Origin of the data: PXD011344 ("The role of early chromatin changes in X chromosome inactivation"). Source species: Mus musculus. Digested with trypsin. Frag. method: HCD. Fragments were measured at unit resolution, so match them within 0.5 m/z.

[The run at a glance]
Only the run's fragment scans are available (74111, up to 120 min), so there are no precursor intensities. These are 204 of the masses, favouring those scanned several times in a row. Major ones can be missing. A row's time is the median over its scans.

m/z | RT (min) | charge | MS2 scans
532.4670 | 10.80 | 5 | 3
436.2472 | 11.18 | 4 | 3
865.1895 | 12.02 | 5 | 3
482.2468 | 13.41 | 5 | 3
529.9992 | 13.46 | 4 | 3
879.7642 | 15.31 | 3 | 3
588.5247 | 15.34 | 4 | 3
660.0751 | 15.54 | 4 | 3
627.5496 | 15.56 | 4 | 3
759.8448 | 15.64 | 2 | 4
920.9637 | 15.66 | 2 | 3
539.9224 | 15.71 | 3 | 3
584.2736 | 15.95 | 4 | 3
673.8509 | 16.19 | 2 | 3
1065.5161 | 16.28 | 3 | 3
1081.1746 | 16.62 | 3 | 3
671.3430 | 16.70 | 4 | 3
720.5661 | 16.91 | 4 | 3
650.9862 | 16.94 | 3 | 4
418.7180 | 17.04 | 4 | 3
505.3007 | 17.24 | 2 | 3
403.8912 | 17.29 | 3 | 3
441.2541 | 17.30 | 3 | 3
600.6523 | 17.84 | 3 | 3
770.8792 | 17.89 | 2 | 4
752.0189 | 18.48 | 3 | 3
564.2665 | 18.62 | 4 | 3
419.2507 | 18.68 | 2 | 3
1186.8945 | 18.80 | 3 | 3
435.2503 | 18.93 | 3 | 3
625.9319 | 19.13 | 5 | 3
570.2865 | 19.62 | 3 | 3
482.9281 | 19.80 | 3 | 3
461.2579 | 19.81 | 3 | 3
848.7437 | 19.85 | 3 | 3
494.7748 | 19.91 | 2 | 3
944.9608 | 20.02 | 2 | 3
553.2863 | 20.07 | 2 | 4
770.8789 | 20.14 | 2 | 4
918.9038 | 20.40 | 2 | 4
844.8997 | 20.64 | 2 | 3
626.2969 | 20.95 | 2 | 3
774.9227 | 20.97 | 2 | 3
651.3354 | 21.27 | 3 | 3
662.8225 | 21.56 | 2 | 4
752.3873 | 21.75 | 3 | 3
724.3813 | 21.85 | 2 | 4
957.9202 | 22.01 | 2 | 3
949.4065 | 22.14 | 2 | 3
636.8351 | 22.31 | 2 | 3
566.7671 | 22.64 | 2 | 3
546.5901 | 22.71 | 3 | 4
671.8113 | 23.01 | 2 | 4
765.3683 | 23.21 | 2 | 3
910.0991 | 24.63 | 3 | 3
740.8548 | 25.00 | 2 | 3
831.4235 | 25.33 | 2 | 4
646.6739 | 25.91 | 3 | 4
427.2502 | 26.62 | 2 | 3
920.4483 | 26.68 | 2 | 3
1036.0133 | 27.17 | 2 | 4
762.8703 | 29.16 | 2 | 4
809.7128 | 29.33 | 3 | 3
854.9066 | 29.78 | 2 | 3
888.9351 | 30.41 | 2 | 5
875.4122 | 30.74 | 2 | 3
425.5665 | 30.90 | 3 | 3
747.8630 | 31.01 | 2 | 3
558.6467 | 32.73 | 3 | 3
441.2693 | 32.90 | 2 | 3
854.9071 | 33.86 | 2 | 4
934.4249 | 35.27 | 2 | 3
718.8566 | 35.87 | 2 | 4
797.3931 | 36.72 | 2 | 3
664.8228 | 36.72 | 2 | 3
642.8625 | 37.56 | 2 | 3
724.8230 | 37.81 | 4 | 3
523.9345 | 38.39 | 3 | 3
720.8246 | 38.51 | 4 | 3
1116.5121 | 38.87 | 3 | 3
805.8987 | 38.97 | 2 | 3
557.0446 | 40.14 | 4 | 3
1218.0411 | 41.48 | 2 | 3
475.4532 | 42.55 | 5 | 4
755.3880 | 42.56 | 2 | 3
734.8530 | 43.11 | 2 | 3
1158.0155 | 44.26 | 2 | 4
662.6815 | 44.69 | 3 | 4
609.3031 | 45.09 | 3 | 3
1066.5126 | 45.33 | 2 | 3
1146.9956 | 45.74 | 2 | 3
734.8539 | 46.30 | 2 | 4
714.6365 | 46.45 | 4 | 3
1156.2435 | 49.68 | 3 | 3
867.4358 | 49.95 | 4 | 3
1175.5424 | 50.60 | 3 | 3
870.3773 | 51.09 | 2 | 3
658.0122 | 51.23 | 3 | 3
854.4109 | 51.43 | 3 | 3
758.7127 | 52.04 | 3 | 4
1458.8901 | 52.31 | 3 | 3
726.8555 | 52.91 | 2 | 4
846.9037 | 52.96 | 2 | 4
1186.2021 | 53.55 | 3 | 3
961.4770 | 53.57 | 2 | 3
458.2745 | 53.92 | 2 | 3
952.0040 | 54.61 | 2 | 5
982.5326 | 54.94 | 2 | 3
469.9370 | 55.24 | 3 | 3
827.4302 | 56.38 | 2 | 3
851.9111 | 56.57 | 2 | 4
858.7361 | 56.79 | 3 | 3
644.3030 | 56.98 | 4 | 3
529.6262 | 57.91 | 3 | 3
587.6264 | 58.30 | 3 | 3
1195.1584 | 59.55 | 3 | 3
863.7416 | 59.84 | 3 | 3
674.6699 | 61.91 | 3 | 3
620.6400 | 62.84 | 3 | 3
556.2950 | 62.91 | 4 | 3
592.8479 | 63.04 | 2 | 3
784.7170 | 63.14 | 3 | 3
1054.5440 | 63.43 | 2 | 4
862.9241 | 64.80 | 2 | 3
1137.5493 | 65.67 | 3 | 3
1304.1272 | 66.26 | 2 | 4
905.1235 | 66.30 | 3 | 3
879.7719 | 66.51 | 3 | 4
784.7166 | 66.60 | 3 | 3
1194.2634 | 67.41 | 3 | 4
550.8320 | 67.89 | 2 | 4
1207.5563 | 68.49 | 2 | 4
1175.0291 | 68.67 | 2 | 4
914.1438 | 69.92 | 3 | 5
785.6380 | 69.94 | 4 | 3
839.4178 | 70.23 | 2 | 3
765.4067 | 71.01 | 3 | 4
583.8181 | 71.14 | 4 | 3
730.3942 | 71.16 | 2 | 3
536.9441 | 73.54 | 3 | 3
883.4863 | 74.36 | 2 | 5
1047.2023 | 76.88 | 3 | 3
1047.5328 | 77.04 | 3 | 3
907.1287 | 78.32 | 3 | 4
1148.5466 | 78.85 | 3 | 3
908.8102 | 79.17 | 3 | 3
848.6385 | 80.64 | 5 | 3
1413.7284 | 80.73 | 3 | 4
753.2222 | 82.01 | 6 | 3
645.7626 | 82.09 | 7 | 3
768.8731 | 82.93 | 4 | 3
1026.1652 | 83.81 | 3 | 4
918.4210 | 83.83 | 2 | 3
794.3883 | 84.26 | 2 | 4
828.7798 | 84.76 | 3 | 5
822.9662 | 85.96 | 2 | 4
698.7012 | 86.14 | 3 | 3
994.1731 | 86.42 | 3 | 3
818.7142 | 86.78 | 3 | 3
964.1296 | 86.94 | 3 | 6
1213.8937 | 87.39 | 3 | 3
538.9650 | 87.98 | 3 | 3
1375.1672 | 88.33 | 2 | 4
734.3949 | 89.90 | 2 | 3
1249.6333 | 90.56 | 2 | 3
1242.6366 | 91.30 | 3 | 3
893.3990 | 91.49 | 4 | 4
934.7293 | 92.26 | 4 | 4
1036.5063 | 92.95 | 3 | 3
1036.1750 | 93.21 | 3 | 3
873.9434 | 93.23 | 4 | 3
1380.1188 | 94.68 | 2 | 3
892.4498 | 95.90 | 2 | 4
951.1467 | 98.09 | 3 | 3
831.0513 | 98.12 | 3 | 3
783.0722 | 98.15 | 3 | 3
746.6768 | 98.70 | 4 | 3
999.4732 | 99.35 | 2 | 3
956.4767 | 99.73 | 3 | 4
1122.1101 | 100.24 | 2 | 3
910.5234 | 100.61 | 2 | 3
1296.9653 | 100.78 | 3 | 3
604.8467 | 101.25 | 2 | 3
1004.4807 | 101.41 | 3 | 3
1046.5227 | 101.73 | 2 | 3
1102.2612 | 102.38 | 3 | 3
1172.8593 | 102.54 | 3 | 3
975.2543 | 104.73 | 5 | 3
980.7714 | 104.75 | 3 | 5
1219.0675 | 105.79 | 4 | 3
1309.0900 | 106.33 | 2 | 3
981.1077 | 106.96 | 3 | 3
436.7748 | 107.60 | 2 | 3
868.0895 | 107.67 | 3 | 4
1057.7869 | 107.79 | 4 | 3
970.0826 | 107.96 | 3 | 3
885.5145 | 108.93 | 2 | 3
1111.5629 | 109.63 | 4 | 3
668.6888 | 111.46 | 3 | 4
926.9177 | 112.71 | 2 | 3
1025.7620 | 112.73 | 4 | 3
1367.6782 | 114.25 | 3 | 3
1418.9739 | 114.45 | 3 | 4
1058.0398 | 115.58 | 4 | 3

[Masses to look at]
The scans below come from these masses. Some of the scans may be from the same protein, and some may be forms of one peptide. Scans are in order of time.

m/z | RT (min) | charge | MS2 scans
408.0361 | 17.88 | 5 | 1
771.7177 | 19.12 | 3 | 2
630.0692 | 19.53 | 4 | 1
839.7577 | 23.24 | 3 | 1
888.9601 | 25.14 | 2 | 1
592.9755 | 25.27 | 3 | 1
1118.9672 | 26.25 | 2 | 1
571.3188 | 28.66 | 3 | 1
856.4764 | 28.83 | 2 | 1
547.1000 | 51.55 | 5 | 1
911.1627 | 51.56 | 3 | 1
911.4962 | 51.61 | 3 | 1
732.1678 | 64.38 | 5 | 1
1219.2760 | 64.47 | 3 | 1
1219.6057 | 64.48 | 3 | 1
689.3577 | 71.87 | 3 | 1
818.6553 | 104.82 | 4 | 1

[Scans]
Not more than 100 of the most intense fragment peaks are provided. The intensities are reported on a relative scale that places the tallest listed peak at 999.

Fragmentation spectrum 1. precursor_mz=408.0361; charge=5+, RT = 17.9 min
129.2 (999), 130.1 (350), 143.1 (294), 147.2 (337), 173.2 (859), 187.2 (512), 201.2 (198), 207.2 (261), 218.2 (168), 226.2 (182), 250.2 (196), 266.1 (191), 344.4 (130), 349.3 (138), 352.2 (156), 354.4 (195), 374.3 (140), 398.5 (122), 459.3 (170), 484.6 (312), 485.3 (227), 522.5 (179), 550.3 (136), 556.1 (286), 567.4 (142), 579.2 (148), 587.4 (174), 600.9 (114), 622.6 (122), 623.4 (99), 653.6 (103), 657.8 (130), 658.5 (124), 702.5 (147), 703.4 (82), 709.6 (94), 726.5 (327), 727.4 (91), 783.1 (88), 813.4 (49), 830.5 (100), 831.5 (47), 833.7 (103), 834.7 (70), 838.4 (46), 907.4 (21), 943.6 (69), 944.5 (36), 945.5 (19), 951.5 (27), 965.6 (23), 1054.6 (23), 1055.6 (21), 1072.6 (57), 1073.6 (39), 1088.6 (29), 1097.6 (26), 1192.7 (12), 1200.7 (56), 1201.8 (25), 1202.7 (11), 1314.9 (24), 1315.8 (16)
Peak labels: [(147.2, "y1 +K"), (218.2, "y2 +A"), (459.3, "y4 +LQ"), (587.4, "y5 +K"), (702.5, "y6 +D"), (830.5, "y7 +Q"), (943.6, "y8 +L"), (1072.6, "y9 +E"), (1200.7, "y10 +K"), (600.9, "y10++"), (1314.9, "y11 +N"), (657.8, "y11++"), (726.5, "y12++ +H"), (783.1, "y13++ +L"), (522.5, "y13+++"), (833.7, "y14++ +T"), (556.1, "y14+++"), (129.2, "y1-H2O"), (201.2, "y2-NH3"), (813.4, "y7-NH3"), (1054.6, "y9-H2O"), (567.4, "b6-H2O"), (143.1, "a2"), (703.4, "y6 M+1"), (831.5, "y7 M+1"), (944.5, "y8 M+1"), (1073.6, "y9 M+1"), (1201.8, "y10 M+1"), (1315.8, "y11 M+1")]
Matches:
* VASLTLHNKELQDKLQAK | firm

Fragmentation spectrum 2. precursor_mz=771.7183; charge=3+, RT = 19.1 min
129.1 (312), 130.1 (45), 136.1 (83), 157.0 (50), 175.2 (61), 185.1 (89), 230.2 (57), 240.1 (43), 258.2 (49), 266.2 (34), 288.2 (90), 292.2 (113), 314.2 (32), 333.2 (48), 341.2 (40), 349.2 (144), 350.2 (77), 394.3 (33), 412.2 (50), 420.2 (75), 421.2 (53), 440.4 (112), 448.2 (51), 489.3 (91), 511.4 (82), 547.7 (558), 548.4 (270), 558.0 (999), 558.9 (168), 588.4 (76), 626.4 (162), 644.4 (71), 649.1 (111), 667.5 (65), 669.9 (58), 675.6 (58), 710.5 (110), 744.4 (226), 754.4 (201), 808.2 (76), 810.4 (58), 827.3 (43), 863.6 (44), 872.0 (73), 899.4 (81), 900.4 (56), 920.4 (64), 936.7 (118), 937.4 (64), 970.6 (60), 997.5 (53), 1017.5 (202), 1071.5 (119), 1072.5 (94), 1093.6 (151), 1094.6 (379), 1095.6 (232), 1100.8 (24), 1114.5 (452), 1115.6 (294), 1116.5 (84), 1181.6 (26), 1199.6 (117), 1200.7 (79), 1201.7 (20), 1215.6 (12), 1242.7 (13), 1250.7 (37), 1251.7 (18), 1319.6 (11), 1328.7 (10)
Peak labels: [(175.2, "y1 +R"), (288.2, "y2 +L"), (920.4, "y8"), (1017.5, "y9 +P"), (1114.5, "y10 +P"), (558.0, "y10++"), (1242.7, "y11 +K"), (808.2, "y15++"), (872.0, "y16++ +Q"), (936.7, "y17++ +E"), (710.5, "y19+++ +EK"), (1100.8, "y20++ +A"), (185.1, "b2 +LA"), (314.2, "b3 +E"), (899.4, "b8"), (970.6, "b9 +A"), (1071.5, "b10 +T"), (1199.6, "b11 +K"), (649.1, "b12++ +P"), (489.3, "b14+++ +PA"), (1181.6, "b11-H2O"), (900.4, "b8 M+1"), (1072.5, "b10 M+1"), (1115.6, "y10 M+1"), (1200.7, "b11 M+1")]
Matches:
* LAEKEQAEATKPPAEACEELR | firm

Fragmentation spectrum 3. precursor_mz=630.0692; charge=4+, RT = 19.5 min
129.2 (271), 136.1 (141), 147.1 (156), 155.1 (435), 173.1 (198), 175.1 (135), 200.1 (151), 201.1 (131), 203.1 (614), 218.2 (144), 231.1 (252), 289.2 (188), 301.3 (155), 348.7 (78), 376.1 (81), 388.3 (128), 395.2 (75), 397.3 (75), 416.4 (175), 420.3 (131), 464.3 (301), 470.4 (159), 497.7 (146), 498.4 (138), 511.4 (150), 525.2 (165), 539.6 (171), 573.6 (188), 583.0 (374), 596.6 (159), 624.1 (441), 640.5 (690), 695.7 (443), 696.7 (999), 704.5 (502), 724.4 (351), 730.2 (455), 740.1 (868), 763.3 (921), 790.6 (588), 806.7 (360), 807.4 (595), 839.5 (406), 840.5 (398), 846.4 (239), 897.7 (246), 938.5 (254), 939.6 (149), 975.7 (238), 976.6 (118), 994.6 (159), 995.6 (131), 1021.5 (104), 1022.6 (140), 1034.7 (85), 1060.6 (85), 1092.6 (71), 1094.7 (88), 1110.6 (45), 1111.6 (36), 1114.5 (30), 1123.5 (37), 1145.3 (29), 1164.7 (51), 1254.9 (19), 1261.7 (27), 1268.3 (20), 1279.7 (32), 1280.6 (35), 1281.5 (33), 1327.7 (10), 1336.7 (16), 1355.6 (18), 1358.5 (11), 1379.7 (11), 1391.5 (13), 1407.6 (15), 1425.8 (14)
Peak labels: [(147.1, "y1 +K"), (218.2, "y2 +A"), (289.2, "y3 +A"), (388.3, "y4 +V"), (525.2, "y5 +H"), (539.6, "y11++"), (1164.7, "y12 +S"), (583.0, "y12++"), (1279.7, "y13 +D"), (640.5, "y13++"), (1407.6, "y14 +Q"), (704.5, "y14++"), (740.1, "y15++ +A"), (790.6, "y16++ +T"), (897.7, "y18++ +DV"), (975.7, "y20++ +GV"), (696.7, "y21+++ +H"), (1094.7, "y22++ +T"), (730.2, "y22+++"), (763.3, "y23+++ +V"), (806.7, "y24+++ +M"), (231.1, "b2 +VM"), (724.4, "b7"), (839.5, "b8 +D"), (420.3, "b8++"), (938.5, "b9 +V"), (1110.6, "b11 +TA"), (129.2, "y1-H2O"), (200.1, "y2-H2O"), (1060.6, "y11-NH3"), (1261.7, "y13-H2O"), (1021.5, "b10-H2O"), (1092.6, "b11-H2O"), (203.1, "a2"), (939.6, "b9 M+1"), (1111.6, "b11 M+1")]
Matches:
* VMVTHGVDVTAQDSSGHSALHVAAK | firm

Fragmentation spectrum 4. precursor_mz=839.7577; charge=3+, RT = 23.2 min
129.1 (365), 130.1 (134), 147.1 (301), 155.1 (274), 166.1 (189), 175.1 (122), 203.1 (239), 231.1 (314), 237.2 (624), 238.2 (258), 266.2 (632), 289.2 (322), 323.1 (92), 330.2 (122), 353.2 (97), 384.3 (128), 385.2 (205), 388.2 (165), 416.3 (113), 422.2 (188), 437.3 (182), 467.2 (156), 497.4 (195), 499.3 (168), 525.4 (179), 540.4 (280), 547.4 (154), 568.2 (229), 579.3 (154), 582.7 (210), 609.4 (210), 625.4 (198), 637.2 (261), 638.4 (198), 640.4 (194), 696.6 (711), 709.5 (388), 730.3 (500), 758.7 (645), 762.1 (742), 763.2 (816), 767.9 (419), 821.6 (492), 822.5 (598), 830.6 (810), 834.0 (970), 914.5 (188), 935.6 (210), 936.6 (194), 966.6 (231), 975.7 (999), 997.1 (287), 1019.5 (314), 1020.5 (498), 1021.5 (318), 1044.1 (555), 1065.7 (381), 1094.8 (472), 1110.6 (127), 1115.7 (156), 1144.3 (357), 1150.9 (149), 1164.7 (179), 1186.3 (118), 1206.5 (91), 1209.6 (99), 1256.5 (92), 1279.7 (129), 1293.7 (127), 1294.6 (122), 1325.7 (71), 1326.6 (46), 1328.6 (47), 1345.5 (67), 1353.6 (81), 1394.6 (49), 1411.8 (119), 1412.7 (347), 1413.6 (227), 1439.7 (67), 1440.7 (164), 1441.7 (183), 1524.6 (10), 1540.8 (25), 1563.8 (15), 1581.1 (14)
Same neutral mass as scan 3, at another charge, but 4 min later. The peaks in common include that scan's y12++, y13, y13++, y20++, y21+++, y22++, y22+++ and y23+++.
Peak labels: [(147.1, "y1 +K"), (289.2, "y3 +AA"), (388.2, "y4 +V"), (525.4, "y5 +H"), (709.5, "y7 +AL"), (467.2, "y9++ +HS"), (1164.7, "y12 +SSG"), (582.7, "y12++"), (1279.7, "y13 +D"), (640.4, "y13++"), (975.7, "y20++"), (1044.1, "y21++ +H"), (696.6, "y21+++"), (1094.8, "y22++ +T"), (730.3, "y22+++"), (1144.3, "y23++ +V"), (763.2, "y23+++"), (1209.6, "y24++ +M"), (231.1, "b2 +VM"), (330.2, "b3 +V"), (568.2, "b5 +TH"), (625.4, "b6 +G"), (1110.6, "b11"), (1353.6, "b13 +QD"), (1440.7, "b14 +S"), (997.1, "b20++"), (1065.7, "b21++ +H"), (1150.9, "b23++ +VA"), (1186.3, "b24++ +A"), (129.1, "y1-H2O"), (966.6, "y20-H2O++"), (203.1, "a2"), (1325.7, "a13"), (834.0, "precursor-H2O+++"), (1441.7, "b14 M+1")]
Matches:
* VMVTHGVDVTAQDSSGHSALHVAAK | firm

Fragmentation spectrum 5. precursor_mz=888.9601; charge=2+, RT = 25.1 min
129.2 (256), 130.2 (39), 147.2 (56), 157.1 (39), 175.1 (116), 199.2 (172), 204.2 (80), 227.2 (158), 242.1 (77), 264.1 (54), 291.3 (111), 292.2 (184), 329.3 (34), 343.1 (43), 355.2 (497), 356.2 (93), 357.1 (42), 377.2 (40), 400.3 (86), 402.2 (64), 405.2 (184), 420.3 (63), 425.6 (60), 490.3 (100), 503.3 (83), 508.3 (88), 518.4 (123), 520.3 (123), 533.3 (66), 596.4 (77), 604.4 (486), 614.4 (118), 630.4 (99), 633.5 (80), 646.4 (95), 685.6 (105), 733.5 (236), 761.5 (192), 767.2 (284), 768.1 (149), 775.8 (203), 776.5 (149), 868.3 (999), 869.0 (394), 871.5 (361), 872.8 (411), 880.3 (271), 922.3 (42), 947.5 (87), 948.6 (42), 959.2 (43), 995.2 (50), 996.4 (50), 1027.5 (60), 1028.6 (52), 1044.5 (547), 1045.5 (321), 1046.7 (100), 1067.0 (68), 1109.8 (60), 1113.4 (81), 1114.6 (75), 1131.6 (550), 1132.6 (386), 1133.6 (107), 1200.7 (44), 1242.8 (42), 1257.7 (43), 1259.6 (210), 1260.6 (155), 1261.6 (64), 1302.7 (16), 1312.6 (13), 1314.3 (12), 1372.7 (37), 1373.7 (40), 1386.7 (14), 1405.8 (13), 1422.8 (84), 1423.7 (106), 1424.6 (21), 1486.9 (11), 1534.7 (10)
Peak labels: [(147.2, "y1 +K"), (204.2, "y2 +G"), (291.3, "y3 +S"), (405.2, "y4 +N"), (520.3, "y5 +D"), (633.5, "y6 +I"), (947.5, "y9 +AEN"), (1044.5, "y10 +P"), (1131.6, "y11 +S"), (1259.6, "y12 +K"), (630.4, "y12++"), (1422.8, "y13 +Y"), (775.8, "y14++ +Q"), (227.2, "b2 +LL"), (355.2, "b3 +Q"), (518.4, "b4 +Y"), (646.4, "b5 +K"), (733.5, "b6 +S"), (1257.7, "b11"), (1372.7, "b12 +D"), (1486.9, "b13 +N"), (129.2, "y1-H2O"), (503.3, "y5-NH3"), (1027.5, "y10-NH3"), (1405.8, "y13-NH3"), (199.2, "a2"), (490.3, "a4"), (880.3, "precursor-H2O++"), (356.2, "b3 M+1"), (948.6, "y9 M+1"), (1045.5, "y10 M+1"), (1132.6, "y11 M+1"), (1260.6, "y12 M+1")]
Matches:
* LLQYKSPAENIDNSGK | firm

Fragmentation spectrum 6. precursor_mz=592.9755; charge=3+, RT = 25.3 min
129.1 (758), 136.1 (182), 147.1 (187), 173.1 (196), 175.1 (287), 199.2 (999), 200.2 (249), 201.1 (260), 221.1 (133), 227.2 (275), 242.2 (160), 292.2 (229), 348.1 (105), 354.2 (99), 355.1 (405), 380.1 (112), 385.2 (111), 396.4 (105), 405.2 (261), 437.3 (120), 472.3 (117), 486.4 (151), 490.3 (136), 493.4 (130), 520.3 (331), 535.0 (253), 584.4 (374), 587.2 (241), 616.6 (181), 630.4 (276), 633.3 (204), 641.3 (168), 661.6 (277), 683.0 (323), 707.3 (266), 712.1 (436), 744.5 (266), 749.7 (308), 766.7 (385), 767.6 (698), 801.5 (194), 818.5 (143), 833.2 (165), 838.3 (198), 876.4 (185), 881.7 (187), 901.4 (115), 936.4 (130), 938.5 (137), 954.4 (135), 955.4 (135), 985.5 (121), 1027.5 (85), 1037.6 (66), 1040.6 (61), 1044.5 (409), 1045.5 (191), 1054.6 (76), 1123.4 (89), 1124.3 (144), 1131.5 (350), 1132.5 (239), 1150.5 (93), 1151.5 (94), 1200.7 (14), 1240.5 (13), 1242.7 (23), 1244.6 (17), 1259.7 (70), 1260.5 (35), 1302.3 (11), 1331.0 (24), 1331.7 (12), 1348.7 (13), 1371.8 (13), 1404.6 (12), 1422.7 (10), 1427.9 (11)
Same neutral mass as scan 5, in a different charge state and at about the same time. The peaks in common include scan 5's y4, y5, y6, y10, y11, y12, y12++ and y13.
Peak labels: [(147.1, "y1 +K"), (405.2, "y4 +NSG"), (520.3, "y5 +D"), (633.3, "y6 +I"), (876.4, "y8 +EN"), (1044.5, "y10 +PA"), (1131.5, "y11 +S"), (1259.7, "y12 +K"), (630.4, "y12++"), (1422.7, "y13 +Y"), (712.1, "y13++"), (227.2, "b2 +LL"), (355.1, "b3 +Q"), (901.4, "b8"), (129.1, "y1-H2O"), (1027.5, "y10-NH3"), (1242.7, "y12-NH3"), (199.2, "a2"), (490.3, "a4"), (587.2, "precursor-H2O+++"), (136.1, "imm(Y)"), (1045.5, "y10 M+1"), (1132.5, "y11 M+1"), (1260.5, "y12 M+1")]
Matches:
* LLQYKSPAENIDNSGK | firm

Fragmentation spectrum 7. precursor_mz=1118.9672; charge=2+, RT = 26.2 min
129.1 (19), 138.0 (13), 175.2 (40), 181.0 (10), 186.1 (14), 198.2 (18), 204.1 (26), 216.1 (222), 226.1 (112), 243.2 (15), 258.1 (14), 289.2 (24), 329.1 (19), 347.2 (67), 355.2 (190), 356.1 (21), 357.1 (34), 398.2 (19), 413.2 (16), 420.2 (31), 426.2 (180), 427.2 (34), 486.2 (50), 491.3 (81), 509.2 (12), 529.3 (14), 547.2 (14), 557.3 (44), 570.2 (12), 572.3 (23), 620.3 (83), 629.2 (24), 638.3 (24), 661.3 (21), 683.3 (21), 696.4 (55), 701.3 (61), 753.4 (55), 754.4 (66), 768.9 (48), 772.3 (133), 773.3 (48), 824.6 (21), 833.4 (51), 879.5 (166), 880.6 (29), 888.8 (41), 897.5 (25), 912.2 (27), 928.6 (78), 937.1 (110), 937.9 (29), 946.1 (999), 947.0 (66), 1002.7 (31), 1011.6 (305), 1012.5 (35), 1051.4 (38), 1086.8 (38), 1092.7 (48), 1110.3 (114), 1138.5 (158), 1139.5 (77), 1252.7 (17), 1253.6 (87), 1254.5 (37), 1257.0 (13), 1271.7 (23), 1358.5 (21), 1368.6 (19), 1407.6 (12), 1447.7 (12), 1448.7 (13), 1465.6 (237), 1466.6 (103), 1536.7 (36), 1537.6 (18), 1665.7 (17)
Peak labels: [(175.2, "y1 +R"), (289.2, "y2 +N"), (420.2, "y3 +M"), (491.3, "y4 +A"), (620.3, "y5 +E"), (879.5, "y7 +MK"), (1051.4, "y9 +GD"), (1138.5, "y10 +S"), (1253.6, "y11 +D"), (1465.6, "y13 +PD"), (1536.7, "y14 +A"), (768.9, "y14++"), (833.4, "y15++ +E"), (897.5, "y16++ +Q"), (946.1, "y17++ +P"), (1011.6, "y18++ +M"), (216.1, "b2 +SQ"), (347.2, "b3 +M"), (572.3, "b5 +PQ"), (701.3, "b6 +E"), (772.3, "b7 +A"), (1358.5, "b13"), (937.1, "y17-H2O++"), (329.1, "b3-H2O"), (426.2, "b4-H2O"), (683.3, "b6-H2O"), (754.4, "b7-H2O"), (1110.3, "precursor-H2O++"), (773.3, "b7 M+1"), (880.6, "y7 M+1"), (1139.5, "y10 M+1"), (1254.5, "y11 M+1"), (1466.6, "y13 M+1"), (1537.6, "y14 M+1")]
Matches:
* SQMPQEAPDDSGDMKEAMNR | firm

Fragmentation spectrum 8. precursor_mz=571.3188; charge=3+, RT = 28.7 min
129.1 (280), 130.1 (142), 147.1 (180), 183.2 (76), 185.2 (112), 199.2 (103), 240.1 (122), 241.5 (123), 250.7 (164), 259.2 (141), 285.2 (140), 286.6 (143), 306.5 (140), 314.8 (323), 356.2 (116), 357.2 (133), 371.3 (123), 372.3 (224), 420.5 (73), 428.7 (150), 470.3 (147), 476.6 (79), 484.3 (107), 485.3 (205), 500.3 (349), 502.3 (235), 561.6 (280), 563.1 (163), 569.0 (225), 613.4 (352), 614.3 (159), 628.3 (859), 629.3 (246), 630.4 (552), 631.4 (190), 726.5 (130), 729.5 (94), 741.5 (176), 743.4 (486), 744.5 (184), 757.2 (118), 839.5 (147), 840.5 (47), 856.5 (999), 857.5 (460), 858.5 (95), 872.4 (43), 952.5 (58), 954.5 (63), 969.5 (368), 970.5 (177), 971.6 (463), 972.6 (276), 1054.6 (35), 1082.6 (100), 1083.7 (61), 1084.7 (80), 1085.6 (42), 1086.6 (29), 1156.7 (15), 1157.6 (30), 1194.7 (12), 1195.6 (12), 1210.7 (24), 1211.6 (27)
Peak labels: [(147.1, "y1 +K"), (502.3, "y4 +QQV"), (630.4, "y5 +Q"), (743.4, "y6 +L"), (971.6, "y8 +DL"), (1084.7, "y9 +L"), (285.2, "b2 +RQ"), (500.3, "b4 +SQ"), (250.7, "b4++"), (628.3, "b5 +Q"), (314.8, "b5++"), (741.5, "b6 +L"), (371.3, "b6++"), (969.5, "b8 +DL"), (1082.6, "b9 +L"), (1210.7, "b10 +Q"), (356.2, "y3-H2O"), (357.2, "y3-NH3"), (484.3, "y4-H2O"), (613.4, "y5-NH3"), (726.5, "y6-NH3"), (954.5, "y8-NH3"), (1194.7, "y10-H2O"), (952.5, "b8-NH3"), (129.1, "a1 or y1-H2O"), (372.3, "b3 or y6++"), (428.7, "b7++ or y7++"), (485.3, "b8++ or y4-NH3"), (839.5, "y7-NH3 or b7-NH3"), (856.5, "b7 or y7"), (614.3, "y5-NH3 M+1"), (629.3, "b5 M+1"), (631.4, "y5 M+1"), (744.5, "y6 M+1"), (970.5, "b8 M+1"), (972.6, "y8 M+1"), (1083.7, "b9 M+1"), (1085.6, "y9 M+1")]
Matches:
* RQSQQLDLLQQQVK | firm

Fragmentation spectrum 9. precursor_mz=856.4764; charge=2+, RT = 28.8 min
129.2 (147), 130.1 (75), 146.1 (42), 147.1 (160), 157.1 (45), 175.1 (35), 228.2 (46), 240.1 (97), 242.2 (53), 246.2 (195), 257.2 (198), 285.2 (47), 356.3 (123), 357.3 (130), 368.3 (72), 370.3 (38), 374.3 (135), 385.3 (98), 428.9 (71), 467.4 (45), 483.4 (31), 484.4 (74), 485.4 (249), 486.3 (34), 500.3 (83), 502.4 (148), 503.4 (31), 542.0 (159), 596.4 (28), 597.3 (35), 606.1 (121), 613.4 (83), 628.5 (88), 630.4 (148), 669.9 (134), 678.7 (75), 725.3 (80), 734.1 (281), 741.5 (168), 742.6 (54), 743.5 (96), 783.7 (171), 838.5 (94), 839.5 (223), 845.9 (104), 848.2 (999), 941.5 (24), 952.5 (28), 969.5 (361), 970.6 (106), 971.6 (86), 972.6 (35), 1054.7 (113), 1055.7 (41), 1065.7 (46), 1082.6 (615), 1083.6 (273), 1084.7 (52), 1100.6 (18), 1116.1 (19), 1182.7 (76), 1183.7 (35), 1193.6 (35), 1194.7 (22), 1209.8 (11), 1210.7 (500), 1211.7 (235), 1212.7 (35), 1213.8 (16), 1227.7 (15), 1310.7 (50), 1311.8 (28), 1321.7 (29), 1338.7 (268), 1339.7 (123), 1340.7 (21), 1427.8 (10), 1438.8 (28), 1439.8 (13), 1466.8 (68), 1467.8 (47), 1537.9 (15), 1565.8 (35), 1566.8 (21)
Same neutral mass as scan 8, at another charge and at about the same time. Recurring here: scan 8's b8, b9, b10, y1, y4, y5, y6 and y8.
Peak labels: [(147.1, "y1 +K"), (246.2, "y2 +V"), (374.3, "y3 +Q"), (502.4, "y4 +Q"), (630.4, "y5 +Q"), (743.5, "y6 +L"), (971.6, "y8 +DL"), (1427.8, "y12"), (285.2, "b2 +RQ"), (500.3, "b4 +SQ"), (628.5, "b5 +Q"), (741.5, "b6 +L"), (969.5, "b8 +DL"), (1082.6, "b9 +L"), (542.0, "b9++"), (1210.7, "b10 +Q"), (606.1, "b10++"), (1338.7, "b11 +Q"), (669.9, "b11++"), (1466.8, "b12 +Q"), (734.1, "b12++"), (1565.8, "b13 +V"), (783.7, "b13++"), (228.2, "y2-H2O"), (356.3, "y3-H2O"), (357.3, "y3-NH3"), (484.4, "y4-H2O"), (613.4, "y5-NH3"), (483.4, "b4-NH3"), (838.5, "b7-H2O"), (952.5, "b8-NH3"), (1065.7, "b9-NH3"), (1193.6, "b10-NH3"), (1321.7, "b11-NH3"), (257.2, "a2"), (941.5, "a8"), (1182.7, "a10"), (1310.7, "a11"), (1438.8, "a12"), (129.2, "a1 or y1-H2O"), (485.4, "y4-NH3 or b8++"), (839.5, "y7-NH3 or b7-NH3"), (503.4, "y4 M+1"), (742.6, "b6 M+1"), (970.6, "b8 M+1"), (972.6, "y8 M+1"), (1083.6, "b9 M+1"), (1211.7, "b10 M+1"), (1339.7, "b11 M+1"), (1467.8, "b12 M+1"), (1566.8, "b13 M+1")]
Matches:
* RQSQQLDLLQQQVK | firm

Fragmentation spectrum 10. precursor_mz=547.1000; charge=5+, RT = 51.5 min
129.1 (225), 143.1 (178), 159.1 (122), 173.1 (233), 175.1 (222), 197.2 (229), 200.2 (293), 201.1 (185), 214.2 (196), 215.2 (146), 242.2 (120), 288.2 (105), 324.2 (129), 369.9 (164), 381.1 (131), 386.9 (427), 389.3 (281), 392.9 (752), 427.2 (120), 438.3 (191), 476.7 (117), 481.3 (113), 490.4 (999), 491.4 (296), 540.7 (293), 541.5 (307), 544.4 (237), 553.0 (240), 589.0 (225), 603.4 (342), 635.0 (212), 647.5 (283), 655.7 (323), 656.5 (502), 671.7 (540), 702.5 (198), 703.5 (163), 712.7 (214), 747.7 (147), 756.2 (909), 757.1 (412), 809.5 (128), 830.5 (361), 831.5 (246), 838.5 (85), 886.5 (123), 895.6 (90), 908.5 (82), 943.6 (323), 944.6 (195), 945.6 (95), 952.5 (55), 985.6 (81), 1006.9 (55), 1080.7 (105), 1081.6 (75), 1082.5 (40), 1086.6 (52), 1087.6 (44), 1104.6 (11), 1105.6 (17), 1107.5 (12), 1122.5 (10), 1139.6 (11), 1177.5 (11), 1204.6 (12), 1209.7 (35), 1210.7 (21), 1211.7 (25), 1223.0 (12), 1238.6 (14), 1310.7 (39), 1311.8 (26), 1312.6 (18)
Peak labels: [(175.1, "y1 +R"), (288.2, "y2 +L"), (389.3, "y3 +T"), (490.4, "y4 +T"), (603.4, "y5 +I"), (702.5, "y6 +V"), (830.5, "y7 +Q"), (943.6, "y8 +L"), (1080.7, "y9 +H"), (1209.7, "y10 +E"), (1310.7, "y11 +T"), (712.7, "y12++ +I"), (756.2, "y13++ +S"), (242.2, "b2 +QL"), (635.0, "b17+++"), (324.2, "b3-NH3"), (438.3, "b4-H2O"), (214.2, "a2"), (491.4, "y4 M+1"), (831.5, "y7 M+1"), (944.6, "y8 M+1"), (1081.6, "y9 M+1"), (1210.7, "y10 M+1"), (1311.8, "y11 M+1")]
Matches:
* QLVDAHKENSVSITEHLQVITTLR | firm

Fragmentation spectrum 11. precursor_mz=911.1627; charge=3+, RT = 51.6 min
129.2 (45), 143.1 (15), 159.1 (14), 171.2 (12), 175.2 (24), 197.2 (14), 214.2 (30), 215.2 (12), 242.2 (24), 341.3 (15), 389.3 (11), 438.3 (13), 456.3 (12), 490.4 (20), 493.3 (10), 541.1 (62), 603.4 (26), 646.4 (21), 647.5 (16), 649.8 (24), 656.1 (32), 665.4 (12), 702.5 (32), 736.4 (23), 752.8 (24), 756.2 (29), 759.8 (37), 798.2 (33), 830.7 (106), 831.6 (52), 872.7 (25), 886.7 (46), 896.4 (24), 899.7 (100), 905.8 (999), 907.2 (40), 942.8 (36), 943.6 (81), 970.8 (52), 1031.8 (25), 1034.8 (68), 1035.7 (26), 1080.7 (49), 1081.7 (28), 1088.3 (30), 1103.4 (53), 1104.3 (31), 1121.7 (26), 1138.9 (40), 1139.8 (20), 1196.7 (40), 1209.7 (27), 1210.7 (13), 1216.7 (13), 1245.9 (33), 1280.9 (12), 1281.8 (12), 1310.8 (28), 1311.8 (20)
The same neutral mass as scan 10, at another charge and at about the same time. Shared peaks include scan 10's y5, y6, y7, y8, y9, y10, y11 and y13++.
Peak labels: [(175.2, "y1 +R"), (490.4, "y4 +TTL"), (603.4, "y5 +I"), (702.5, "y6 +V"), (830.7, "y7 +Q"), (943.6, "y8 +L"), (1080.7, "y9 +H"), (1209.7, "y10 +E"), (1310.8, "y11 +T"), (656.1, "y11++"), (756.2, "y13++ +SI"), (970.8, "y17++"), (1034.8, "y18++ +K"), (1103.4, "y19++ +H"), (1138.9, "y20++ +A"), (1245.9, "y22++ +VD"), (242.2, "b2 +QL"), (1121.7, "b20++"), (214.2, "a2"), (831.6, "y7 M+1"), (1081.7, "y9 M+1"), (1210.7, "y10 M+1"), (1311.8, "y11 M+1")]
Matches:
* QLVDAHKENSVSITEHLQVITTLR | firm

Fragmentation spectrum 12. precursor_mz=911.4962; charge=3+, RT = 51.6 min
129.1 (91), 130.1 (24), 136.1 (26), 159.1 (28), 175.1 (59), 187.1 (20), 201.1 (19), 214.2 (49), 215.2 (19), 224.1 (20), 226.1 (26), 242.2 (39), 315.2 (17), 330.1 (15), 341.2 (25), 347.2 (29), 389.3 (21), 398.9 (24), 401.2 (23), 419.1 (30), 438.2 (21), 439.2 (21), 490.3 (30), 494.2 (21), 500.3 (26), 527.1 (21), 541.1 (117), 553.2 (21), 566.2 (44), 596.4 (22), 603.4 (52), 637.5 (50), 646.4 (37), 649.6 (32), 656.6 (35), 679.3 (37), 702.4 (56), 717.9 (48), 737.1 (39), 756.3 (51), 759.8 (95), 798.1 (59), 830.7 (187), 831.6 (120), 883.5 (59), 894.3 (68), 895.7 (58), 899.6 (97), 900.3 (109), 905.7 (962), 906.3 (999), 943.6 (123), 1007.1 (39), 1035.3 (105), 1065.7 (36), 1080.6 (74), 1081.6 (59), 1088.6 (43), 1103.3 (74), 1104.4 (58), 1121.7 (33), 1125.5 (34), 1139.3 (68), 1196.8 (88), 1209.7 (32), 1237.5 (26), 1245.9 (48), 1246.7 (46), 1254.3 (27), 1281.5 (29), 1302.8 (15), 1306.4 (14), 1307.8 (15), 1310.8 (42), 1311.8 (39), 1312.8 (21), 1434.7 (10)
Peak labels: [(175.1, "y1 +R"), (389.3, "y3 +TL"), (490.3, "y4 +T"), (603.4, "y5 +I"), (702.4, "y6 +V"), (943.6, "y8 +LQ"), (1080.6, "y9 +H"), (541.1, "y9++"), (1209.7, "y10 +E"), (1310.8, "y11 +T"), (906.3, "y16++"), (1035.3, "y18++ +KE"), (1139.3, "y20++ +AH"), (759.8, "y20+++"), (1196.8, "y21++ +D"), (242.2, "b2 +QL"), (341.2, "b3 +V"), (895.7, "b16++"), (1065.7, "b19++ +LQV"), (224.1, "b2-H2O"), (438.2, "b4-H2O"), (214.2, "a2"), (905.7, "precursor-H2O+++"), (1081.6, "y9 M+1"), (1311.8, "y11 M+1")]
Matches:
* QLVDAHKEN[Deamidated]SVSITEHLQVITTLR | tentative
* QLVDAHKENSVSITEHLQVITTLR picked at isotope +1 | speculative
A deamidated peptide is hard to tell from a heavier isotope of the unmodified one.

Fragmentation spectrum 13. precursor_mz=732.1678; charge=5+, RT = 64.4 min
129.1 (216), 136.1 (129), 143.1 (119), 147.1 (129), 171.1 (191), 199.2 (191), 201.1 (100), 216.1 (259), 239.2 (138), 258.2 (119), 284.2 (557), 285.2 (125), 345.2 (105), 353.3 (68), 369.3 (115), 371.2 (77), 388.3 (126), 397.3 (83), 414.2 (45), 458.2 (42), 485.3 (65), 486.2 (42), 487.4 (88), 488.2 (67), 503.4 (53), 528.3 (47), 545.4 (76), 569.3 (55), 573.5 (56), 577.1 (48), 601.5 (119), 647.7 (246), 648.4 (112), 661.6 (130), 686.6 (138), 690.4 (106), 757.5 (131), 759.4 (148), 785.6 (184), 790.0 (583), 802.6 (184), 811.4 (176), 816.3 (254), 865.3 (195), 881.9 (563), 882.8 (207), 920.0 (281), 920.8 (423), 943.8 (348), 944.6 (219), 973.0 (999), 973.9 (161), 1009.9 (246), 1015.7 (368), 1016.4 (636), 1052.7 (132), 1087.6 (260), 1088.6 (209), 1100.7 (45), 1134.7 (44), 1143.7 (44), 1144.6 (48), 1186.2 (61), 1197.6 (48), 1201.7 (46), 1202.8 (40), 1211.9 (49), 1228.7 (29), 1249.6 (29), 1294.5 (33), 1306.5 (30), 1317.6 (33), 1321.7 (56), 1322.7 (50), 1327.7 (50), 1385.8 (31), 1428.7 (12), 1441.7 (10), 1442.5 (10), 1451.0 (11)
Peak labels: [(147.1, "y1 +K"), (388.3, "y3 +LQ"), (503.4, "y4 +D"), (759.4, "y6 +KQ"), (487.4, "y8++ +TL"), (1201.7, "y10 +ID"), (601.5, "y10++"), (1211.9, "y21++"), (881.9, "y23+++ +GY"), (943.8, "y25+++ +AD"), (1015.7, "y27+++ +ES"), (171.1, "b2 +LG"), (284.2, "b3 +L"), (397.3, "b4 +L"), (129.1, "y1-H2O"), (258.2, "y2-NH3"), (485.3, "y4-H2O"), (811.4, "b8-NH3"), (143.1, "a2"), (369.3, "a4"), (920.0, "y24+++ or b17-H2O++"), (136.1, "imm(Y)"), (1202.8, "y10 M+1")]
Matches:
* LGLLSQESADGYSHLREAPADEDIDTLKQDLQK picked at isotope +1 | fair
* LGLLSQ[Deamidated]ESADGYSHLREAPADEDIDTLKQDLQK | speculative
A deamidated peptide is hard to tell from a heavier isotope of the unmodified one.

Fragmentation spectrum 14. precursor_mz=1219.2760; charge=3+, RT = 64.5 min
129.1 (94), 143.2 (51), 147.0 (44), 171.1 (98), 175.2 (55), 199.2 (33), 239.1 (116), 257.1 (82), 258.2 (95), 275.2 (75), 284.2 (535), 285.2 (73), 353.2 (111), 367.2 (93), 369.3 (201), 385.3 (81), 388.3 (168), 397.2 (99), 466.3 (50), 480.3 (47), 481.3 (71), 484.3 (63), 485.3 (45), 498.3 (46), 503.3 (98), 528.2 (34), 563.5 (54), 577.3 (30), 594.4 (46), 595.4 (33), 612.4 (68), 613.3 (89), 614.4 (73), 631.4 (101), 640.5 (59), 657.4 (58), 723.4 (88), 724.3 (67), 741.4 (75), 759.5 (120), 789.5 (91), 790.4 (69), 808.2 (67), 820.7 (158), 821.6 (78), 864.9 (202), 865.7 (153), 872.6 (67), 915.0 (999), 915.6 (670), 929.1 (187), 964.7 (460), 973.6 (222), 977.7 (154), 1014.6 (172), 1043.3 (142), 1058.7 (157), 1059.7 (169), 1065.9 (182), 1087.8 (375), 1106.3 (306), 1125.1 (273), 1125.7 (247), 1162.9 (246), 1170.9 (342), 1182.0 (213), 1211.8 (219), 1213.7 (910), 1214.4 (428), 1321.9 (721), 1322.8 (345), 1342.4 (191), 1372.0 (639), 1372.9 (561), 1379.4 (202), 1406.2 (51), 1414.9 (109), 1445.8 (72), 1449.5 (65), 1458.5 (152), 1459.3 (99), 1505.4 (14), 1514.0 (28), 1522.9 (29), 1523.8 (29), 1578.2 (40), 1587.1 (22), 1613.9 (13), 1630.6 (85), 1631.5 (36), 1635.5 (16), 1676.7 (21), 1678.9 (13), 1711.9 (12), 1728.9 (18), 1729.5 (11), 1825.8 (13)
Peak labels: [(147.0, "y1 +K"), (275.2, "y2 +Q"), (388.3, "y3 +L"), (503.3, "y4 +D"), (631.4, "y5 +Q"), (759.5, "y6 +K"), (872.6, "y7 +L"), (973.6, "y8 +T"), (1445.8, "y12"), (1728.9, "y15 +PAD"), (1043.3, "y18++ +REA"), (1211.8, "y21++ +SHL"), (808.2, "y21+++"), (1321.9, "y23++ +GY"), (1379.4, "y24++ +D"), (1414.9, "y25++ +A"), (1458.5, "y26++ +S"), (1522.9, "y27++ +E"), (1587.1, "y28++ +Q"), (1630.6, "y29++ +S"), (1125.1, "y30+++ +L"), (1162.9, "y31+++ +L"), (1182.0, "y32+++ +G"), (171.1, "b2 +LG"), (284.2, "b3 +L"), (397.2, "b4 +L"), (484.3, "b5 +S"), (612.4, "b6 +Q"), (1014.6, "b10"), (964.7, "b18++"), (1106.3, "b21++ +PAD"), (1342.4, "b25++"), (129.1, "y1-H2O"), (257.1, "y2-H2O"), (258.2, "y2-NH3"), (613.3, "y5-H2O"), (466.3, "b5-H2O"), (594.4, "b6-H2O"), (143.2, "a2"), (369.3, "a4"), (723.4, "b7-H2O or y12++"), (864.9, "b16++ or y15++"), (929.1, "b17++ or b26+++"), (1170.9, "b22++ or b32+++"), (1213.7, "precursor-H2O+++")]
Matches:
* LGLLSQESADGYSHLREAPADEDIDTLKQDLQK | firm

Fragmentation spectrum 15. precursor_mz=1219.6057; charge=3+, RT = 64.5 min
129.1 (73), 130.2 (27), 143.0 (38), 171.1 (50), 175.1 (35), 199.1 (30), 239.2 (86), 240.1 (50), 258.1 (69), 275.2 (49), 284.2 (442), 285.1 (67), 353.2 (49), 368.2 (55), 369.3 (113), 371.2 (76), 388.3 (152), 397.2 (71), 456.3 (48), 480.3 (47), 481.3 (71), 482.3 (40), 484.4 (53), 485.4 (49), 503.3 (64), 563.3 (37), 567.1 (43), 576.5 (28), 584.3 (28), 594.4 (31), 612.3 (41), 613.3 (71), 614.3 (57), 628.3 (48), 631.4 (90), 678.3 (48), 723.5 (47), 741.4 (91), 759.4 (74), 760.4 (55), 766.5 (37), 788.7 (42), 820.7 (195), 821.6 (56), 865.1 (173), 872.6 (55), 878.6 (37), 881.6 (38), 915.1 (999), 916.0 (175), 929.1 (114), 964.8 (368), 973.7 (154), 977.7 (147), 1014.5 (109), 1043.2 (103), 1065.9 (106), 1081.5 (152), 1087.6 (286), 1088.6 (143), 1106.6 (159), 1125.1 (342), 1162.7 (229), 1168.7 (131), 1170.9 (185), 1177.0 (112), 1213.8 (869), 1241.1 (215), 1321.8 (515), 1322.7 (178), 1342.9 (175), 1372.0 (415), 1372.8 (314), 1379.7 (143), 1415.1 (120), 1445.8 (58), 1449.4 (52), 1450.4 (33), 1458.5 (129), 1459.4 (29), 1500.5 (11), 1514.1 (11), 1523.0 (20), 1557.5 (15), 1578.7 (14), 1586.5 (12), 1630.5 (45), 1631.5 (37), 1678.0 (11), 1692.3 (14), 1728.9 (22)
Peak labels: no ion series assigned
Matches: unidentified

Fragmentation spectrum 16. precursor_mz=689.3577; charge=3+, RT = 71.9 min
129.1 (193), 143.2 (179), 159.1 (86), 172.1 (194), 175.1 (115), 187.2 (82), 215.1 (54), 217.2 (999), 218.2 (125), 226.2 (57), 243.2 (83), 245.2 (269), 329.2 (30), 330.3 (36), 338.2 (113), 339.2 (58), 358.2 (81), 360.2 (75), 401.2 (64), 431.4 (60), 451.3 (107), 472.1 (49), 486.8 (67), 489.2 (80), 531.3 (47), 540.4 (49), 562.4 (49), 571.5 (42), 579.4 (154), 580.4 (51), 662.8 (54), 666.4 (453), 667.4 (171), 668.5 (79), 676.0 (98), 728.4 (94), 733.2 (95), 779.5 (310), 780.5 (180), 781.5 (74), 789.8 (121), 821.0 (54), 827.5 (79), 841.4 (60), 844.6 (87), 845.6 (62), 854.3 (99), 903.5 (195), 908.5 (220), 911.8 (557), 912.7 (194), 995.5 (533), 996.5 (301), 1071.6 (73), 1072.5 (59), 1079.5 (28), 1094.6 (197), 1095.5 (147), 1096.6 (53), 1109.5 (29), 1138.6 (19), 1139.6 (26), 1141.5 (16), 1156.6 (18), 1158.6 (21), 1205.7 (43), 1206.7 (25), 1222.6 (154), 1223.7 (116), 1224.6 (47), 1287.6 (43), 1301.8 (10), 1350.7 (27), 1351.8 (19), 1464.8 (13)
Peak labels: [(175.1, "y1 +R"), (338.2, "y2 +Y"), (451.3, "y3 +L"), (226.2, "y3++"), (579.4, "y4 +Q"), (666.4, "y5 +S"), (779.5, "y6 +L"), (908.5, "y7 +E"), (995.5, "y8 +S"), (1094.6, "y9 +V"), (1222.6, "y10 +Q"), (1350.7, "y11 +K"), (676.0, "y11++"), (1464.8, "y12 +N"), (733.2, "y12++"), (789.8, "y13++ +L"), (854.3, "y14++ +E"), (911.8, "y15++ +D"), (245.2, "b2 +MI"), (360.2, "b3 +D"), (489.2, "b4 +E"), (844.6, "b7 +LNK"), (486.8, "b8++ +Q"), (1071.6, "b9 +V"), (1158.6, "b10 +S"), (1287.6, "b11 +E"), (562.4, "y4-NH3"), (1205.7, "y10-NH3"), (217.2, "a2"), (580.4, "y4 M+1"), (667.4, "y5 M+1"), (780.5, "y6 M+1"), (996.5, "y8 M+1"), (1072.5, "b9 M+1"), (1095.5, "y9 M+1"), (1206.7, "y10-NH3 M+1"), (1223.7, "y10 M+1"), (1351.8, "y11 M+1")]
Matches:
* MIDELNKQVSELSQLYR | firm

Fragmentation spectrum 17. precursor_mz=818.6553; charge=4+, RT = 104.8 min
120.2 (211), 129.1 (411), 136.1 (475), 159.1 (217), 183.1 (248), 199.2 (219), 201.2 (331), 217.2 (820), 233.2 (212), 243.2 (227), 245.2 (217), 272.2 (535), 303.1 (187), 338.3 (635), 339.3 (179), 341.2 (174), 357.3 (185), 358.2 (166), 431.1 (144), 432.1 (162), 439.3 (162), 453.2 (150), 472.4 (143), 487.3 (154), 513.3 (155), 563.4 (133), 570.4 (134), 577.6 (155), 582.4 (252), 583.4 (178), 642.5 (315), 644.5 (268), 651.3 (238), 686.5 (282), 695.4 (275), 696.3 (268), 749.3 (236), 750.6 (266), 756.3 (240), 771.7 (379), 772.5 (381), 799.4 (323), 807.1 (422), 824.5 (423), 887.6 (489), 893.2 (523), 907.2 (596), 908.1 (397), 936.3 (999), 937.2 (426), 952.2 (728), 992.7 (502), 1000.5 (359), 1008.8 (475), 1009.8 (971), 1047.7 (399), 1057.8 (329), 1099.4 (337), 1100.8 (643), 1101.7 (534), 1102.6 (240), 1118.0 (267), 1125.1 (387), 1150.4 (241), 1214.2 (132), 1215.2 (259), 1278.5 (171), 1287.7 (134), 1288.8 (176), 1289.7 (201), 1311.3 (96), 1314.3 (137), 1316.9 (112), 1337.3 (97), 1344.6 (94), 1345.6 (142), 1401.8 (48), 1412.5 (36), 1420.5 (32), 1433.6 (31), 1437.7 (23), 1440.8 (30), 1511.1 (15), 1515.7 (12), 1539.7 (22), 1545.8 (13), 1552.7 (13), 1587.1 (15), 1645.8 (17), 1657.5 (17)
Compared with scan 16, this peptide measures about 1205.54 Da heavier. Recurring here: that scan's b2, b11 and y2. Moved by the same mass, divided by the ion's charge: that scan's y11++ to 1278.5 (y21++ here).
Peak labels: [(338.3, "y2 +YR"), (453.2, "y3 +D"), (582.4, "y4 +E"), (695.4, "y5 +L"), (824.5, "y6 +E"), (893.2, "y14++"), (936.3, "y15++ +S"), (992.7, "y16++ +L"), (1057.8, "y17++ +E"), (1100.8, "y18++ +S"), (1150.4, "y19++ +V"), (1278.5, "y21++ +KQ"), (1009.8, "y25+++"), (1047.7, "y26+++ +I"), (245.2, "b2 +MI"), (1287.7, "b11"), (644.5, "b11++"), (1125.1, "b19++"), (750.6, "b19+++"), (1345.6, "b23++"), (217.2, "a2"), (136.1, "imm(Y)")]
Matches:
* MIDELNKQVSELSQ[Deamidated]LYREAQAELEDYR | tentative
* MIDELNKQVSELSQLYREAQAELEDYR picked at isotope +1 | speculative
* MIDELN[Deamidated]KQVSELSQLYREAQAELEDYR | speculative
* MIDELNKQVSELSQLYREAQ[Deamidated]AELEDYR | speculative
A deamidated peptide is hard to tell from a heavier isotope of the unmodified one.

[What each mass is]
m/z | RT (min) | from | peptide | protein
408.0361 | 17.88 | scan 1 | VASLTLHNKELQDKLQAK | Rai14
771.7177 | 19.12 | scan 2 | LAEKEQAEATKPPAEACEELR | Rai14
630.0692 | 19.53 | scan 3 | VMVTHGVDVTAQDSSGHSALHVAAK | Rai14
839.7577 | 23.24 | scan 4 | VMVTHGVDVTAQDSSGHSALHVAAK | Rai14
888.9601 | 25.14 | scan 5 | LLQYKSPAENIDNSGK | Rai14
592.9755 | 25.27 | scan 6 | LLQYKSPAENIDNSGK | Rai14
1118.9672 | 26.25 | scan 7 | SQMPQEAPDDSGDMKEAMNR | Rai14
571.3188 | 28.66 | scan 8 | RQSQQLDLLQQQVK | Rai14
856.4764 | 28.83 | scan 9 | RQSQQLDLLQQQVK | Rai14
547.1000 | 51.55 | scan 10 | QLVDAHKENSVSITEHLQVITTLR | Rai14
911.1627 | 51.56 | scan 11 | QLVDAHKENSVSITEHLQVITTLR | Rai14
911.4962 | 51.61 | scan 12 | QLVDAHKEN[Deamidated]SVSITEHLQVITTLR (only a guess) | Rai14, if the peptide is right
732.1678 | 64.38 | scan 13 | LGLLSQESADGYSHLREAPADEDIDTLKQDLQK picked at isotope +1 (uncertain) | Rai14
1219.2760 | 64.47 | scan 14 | LGLLSQESADGYSHLREAPADEDIDTLKQDLQK | Rai14
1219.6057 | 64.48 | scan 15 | unlabelled | -
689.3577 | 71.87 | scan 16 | MIDELNKQVSELSQLYR | Rai14
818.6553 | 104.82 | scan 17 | MIDELNKQVSELSQ[Deamidated]LYREAQAELEDYR (uncertain) | Rai14

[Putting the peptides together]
- Scans 1, 2, 3, 4, 5, 6, 7, 8, 9, 10, 11, 13, 14, 16 and 17: 10 peptides of Ankycorbin (Rai14, Q9EP71). These scans cover residues 71-95, 105-120, 356-373, 509-541, 560-580, 617-663, 717-740 and 912-925 of its 979 residues. Scan 12 may belong here too.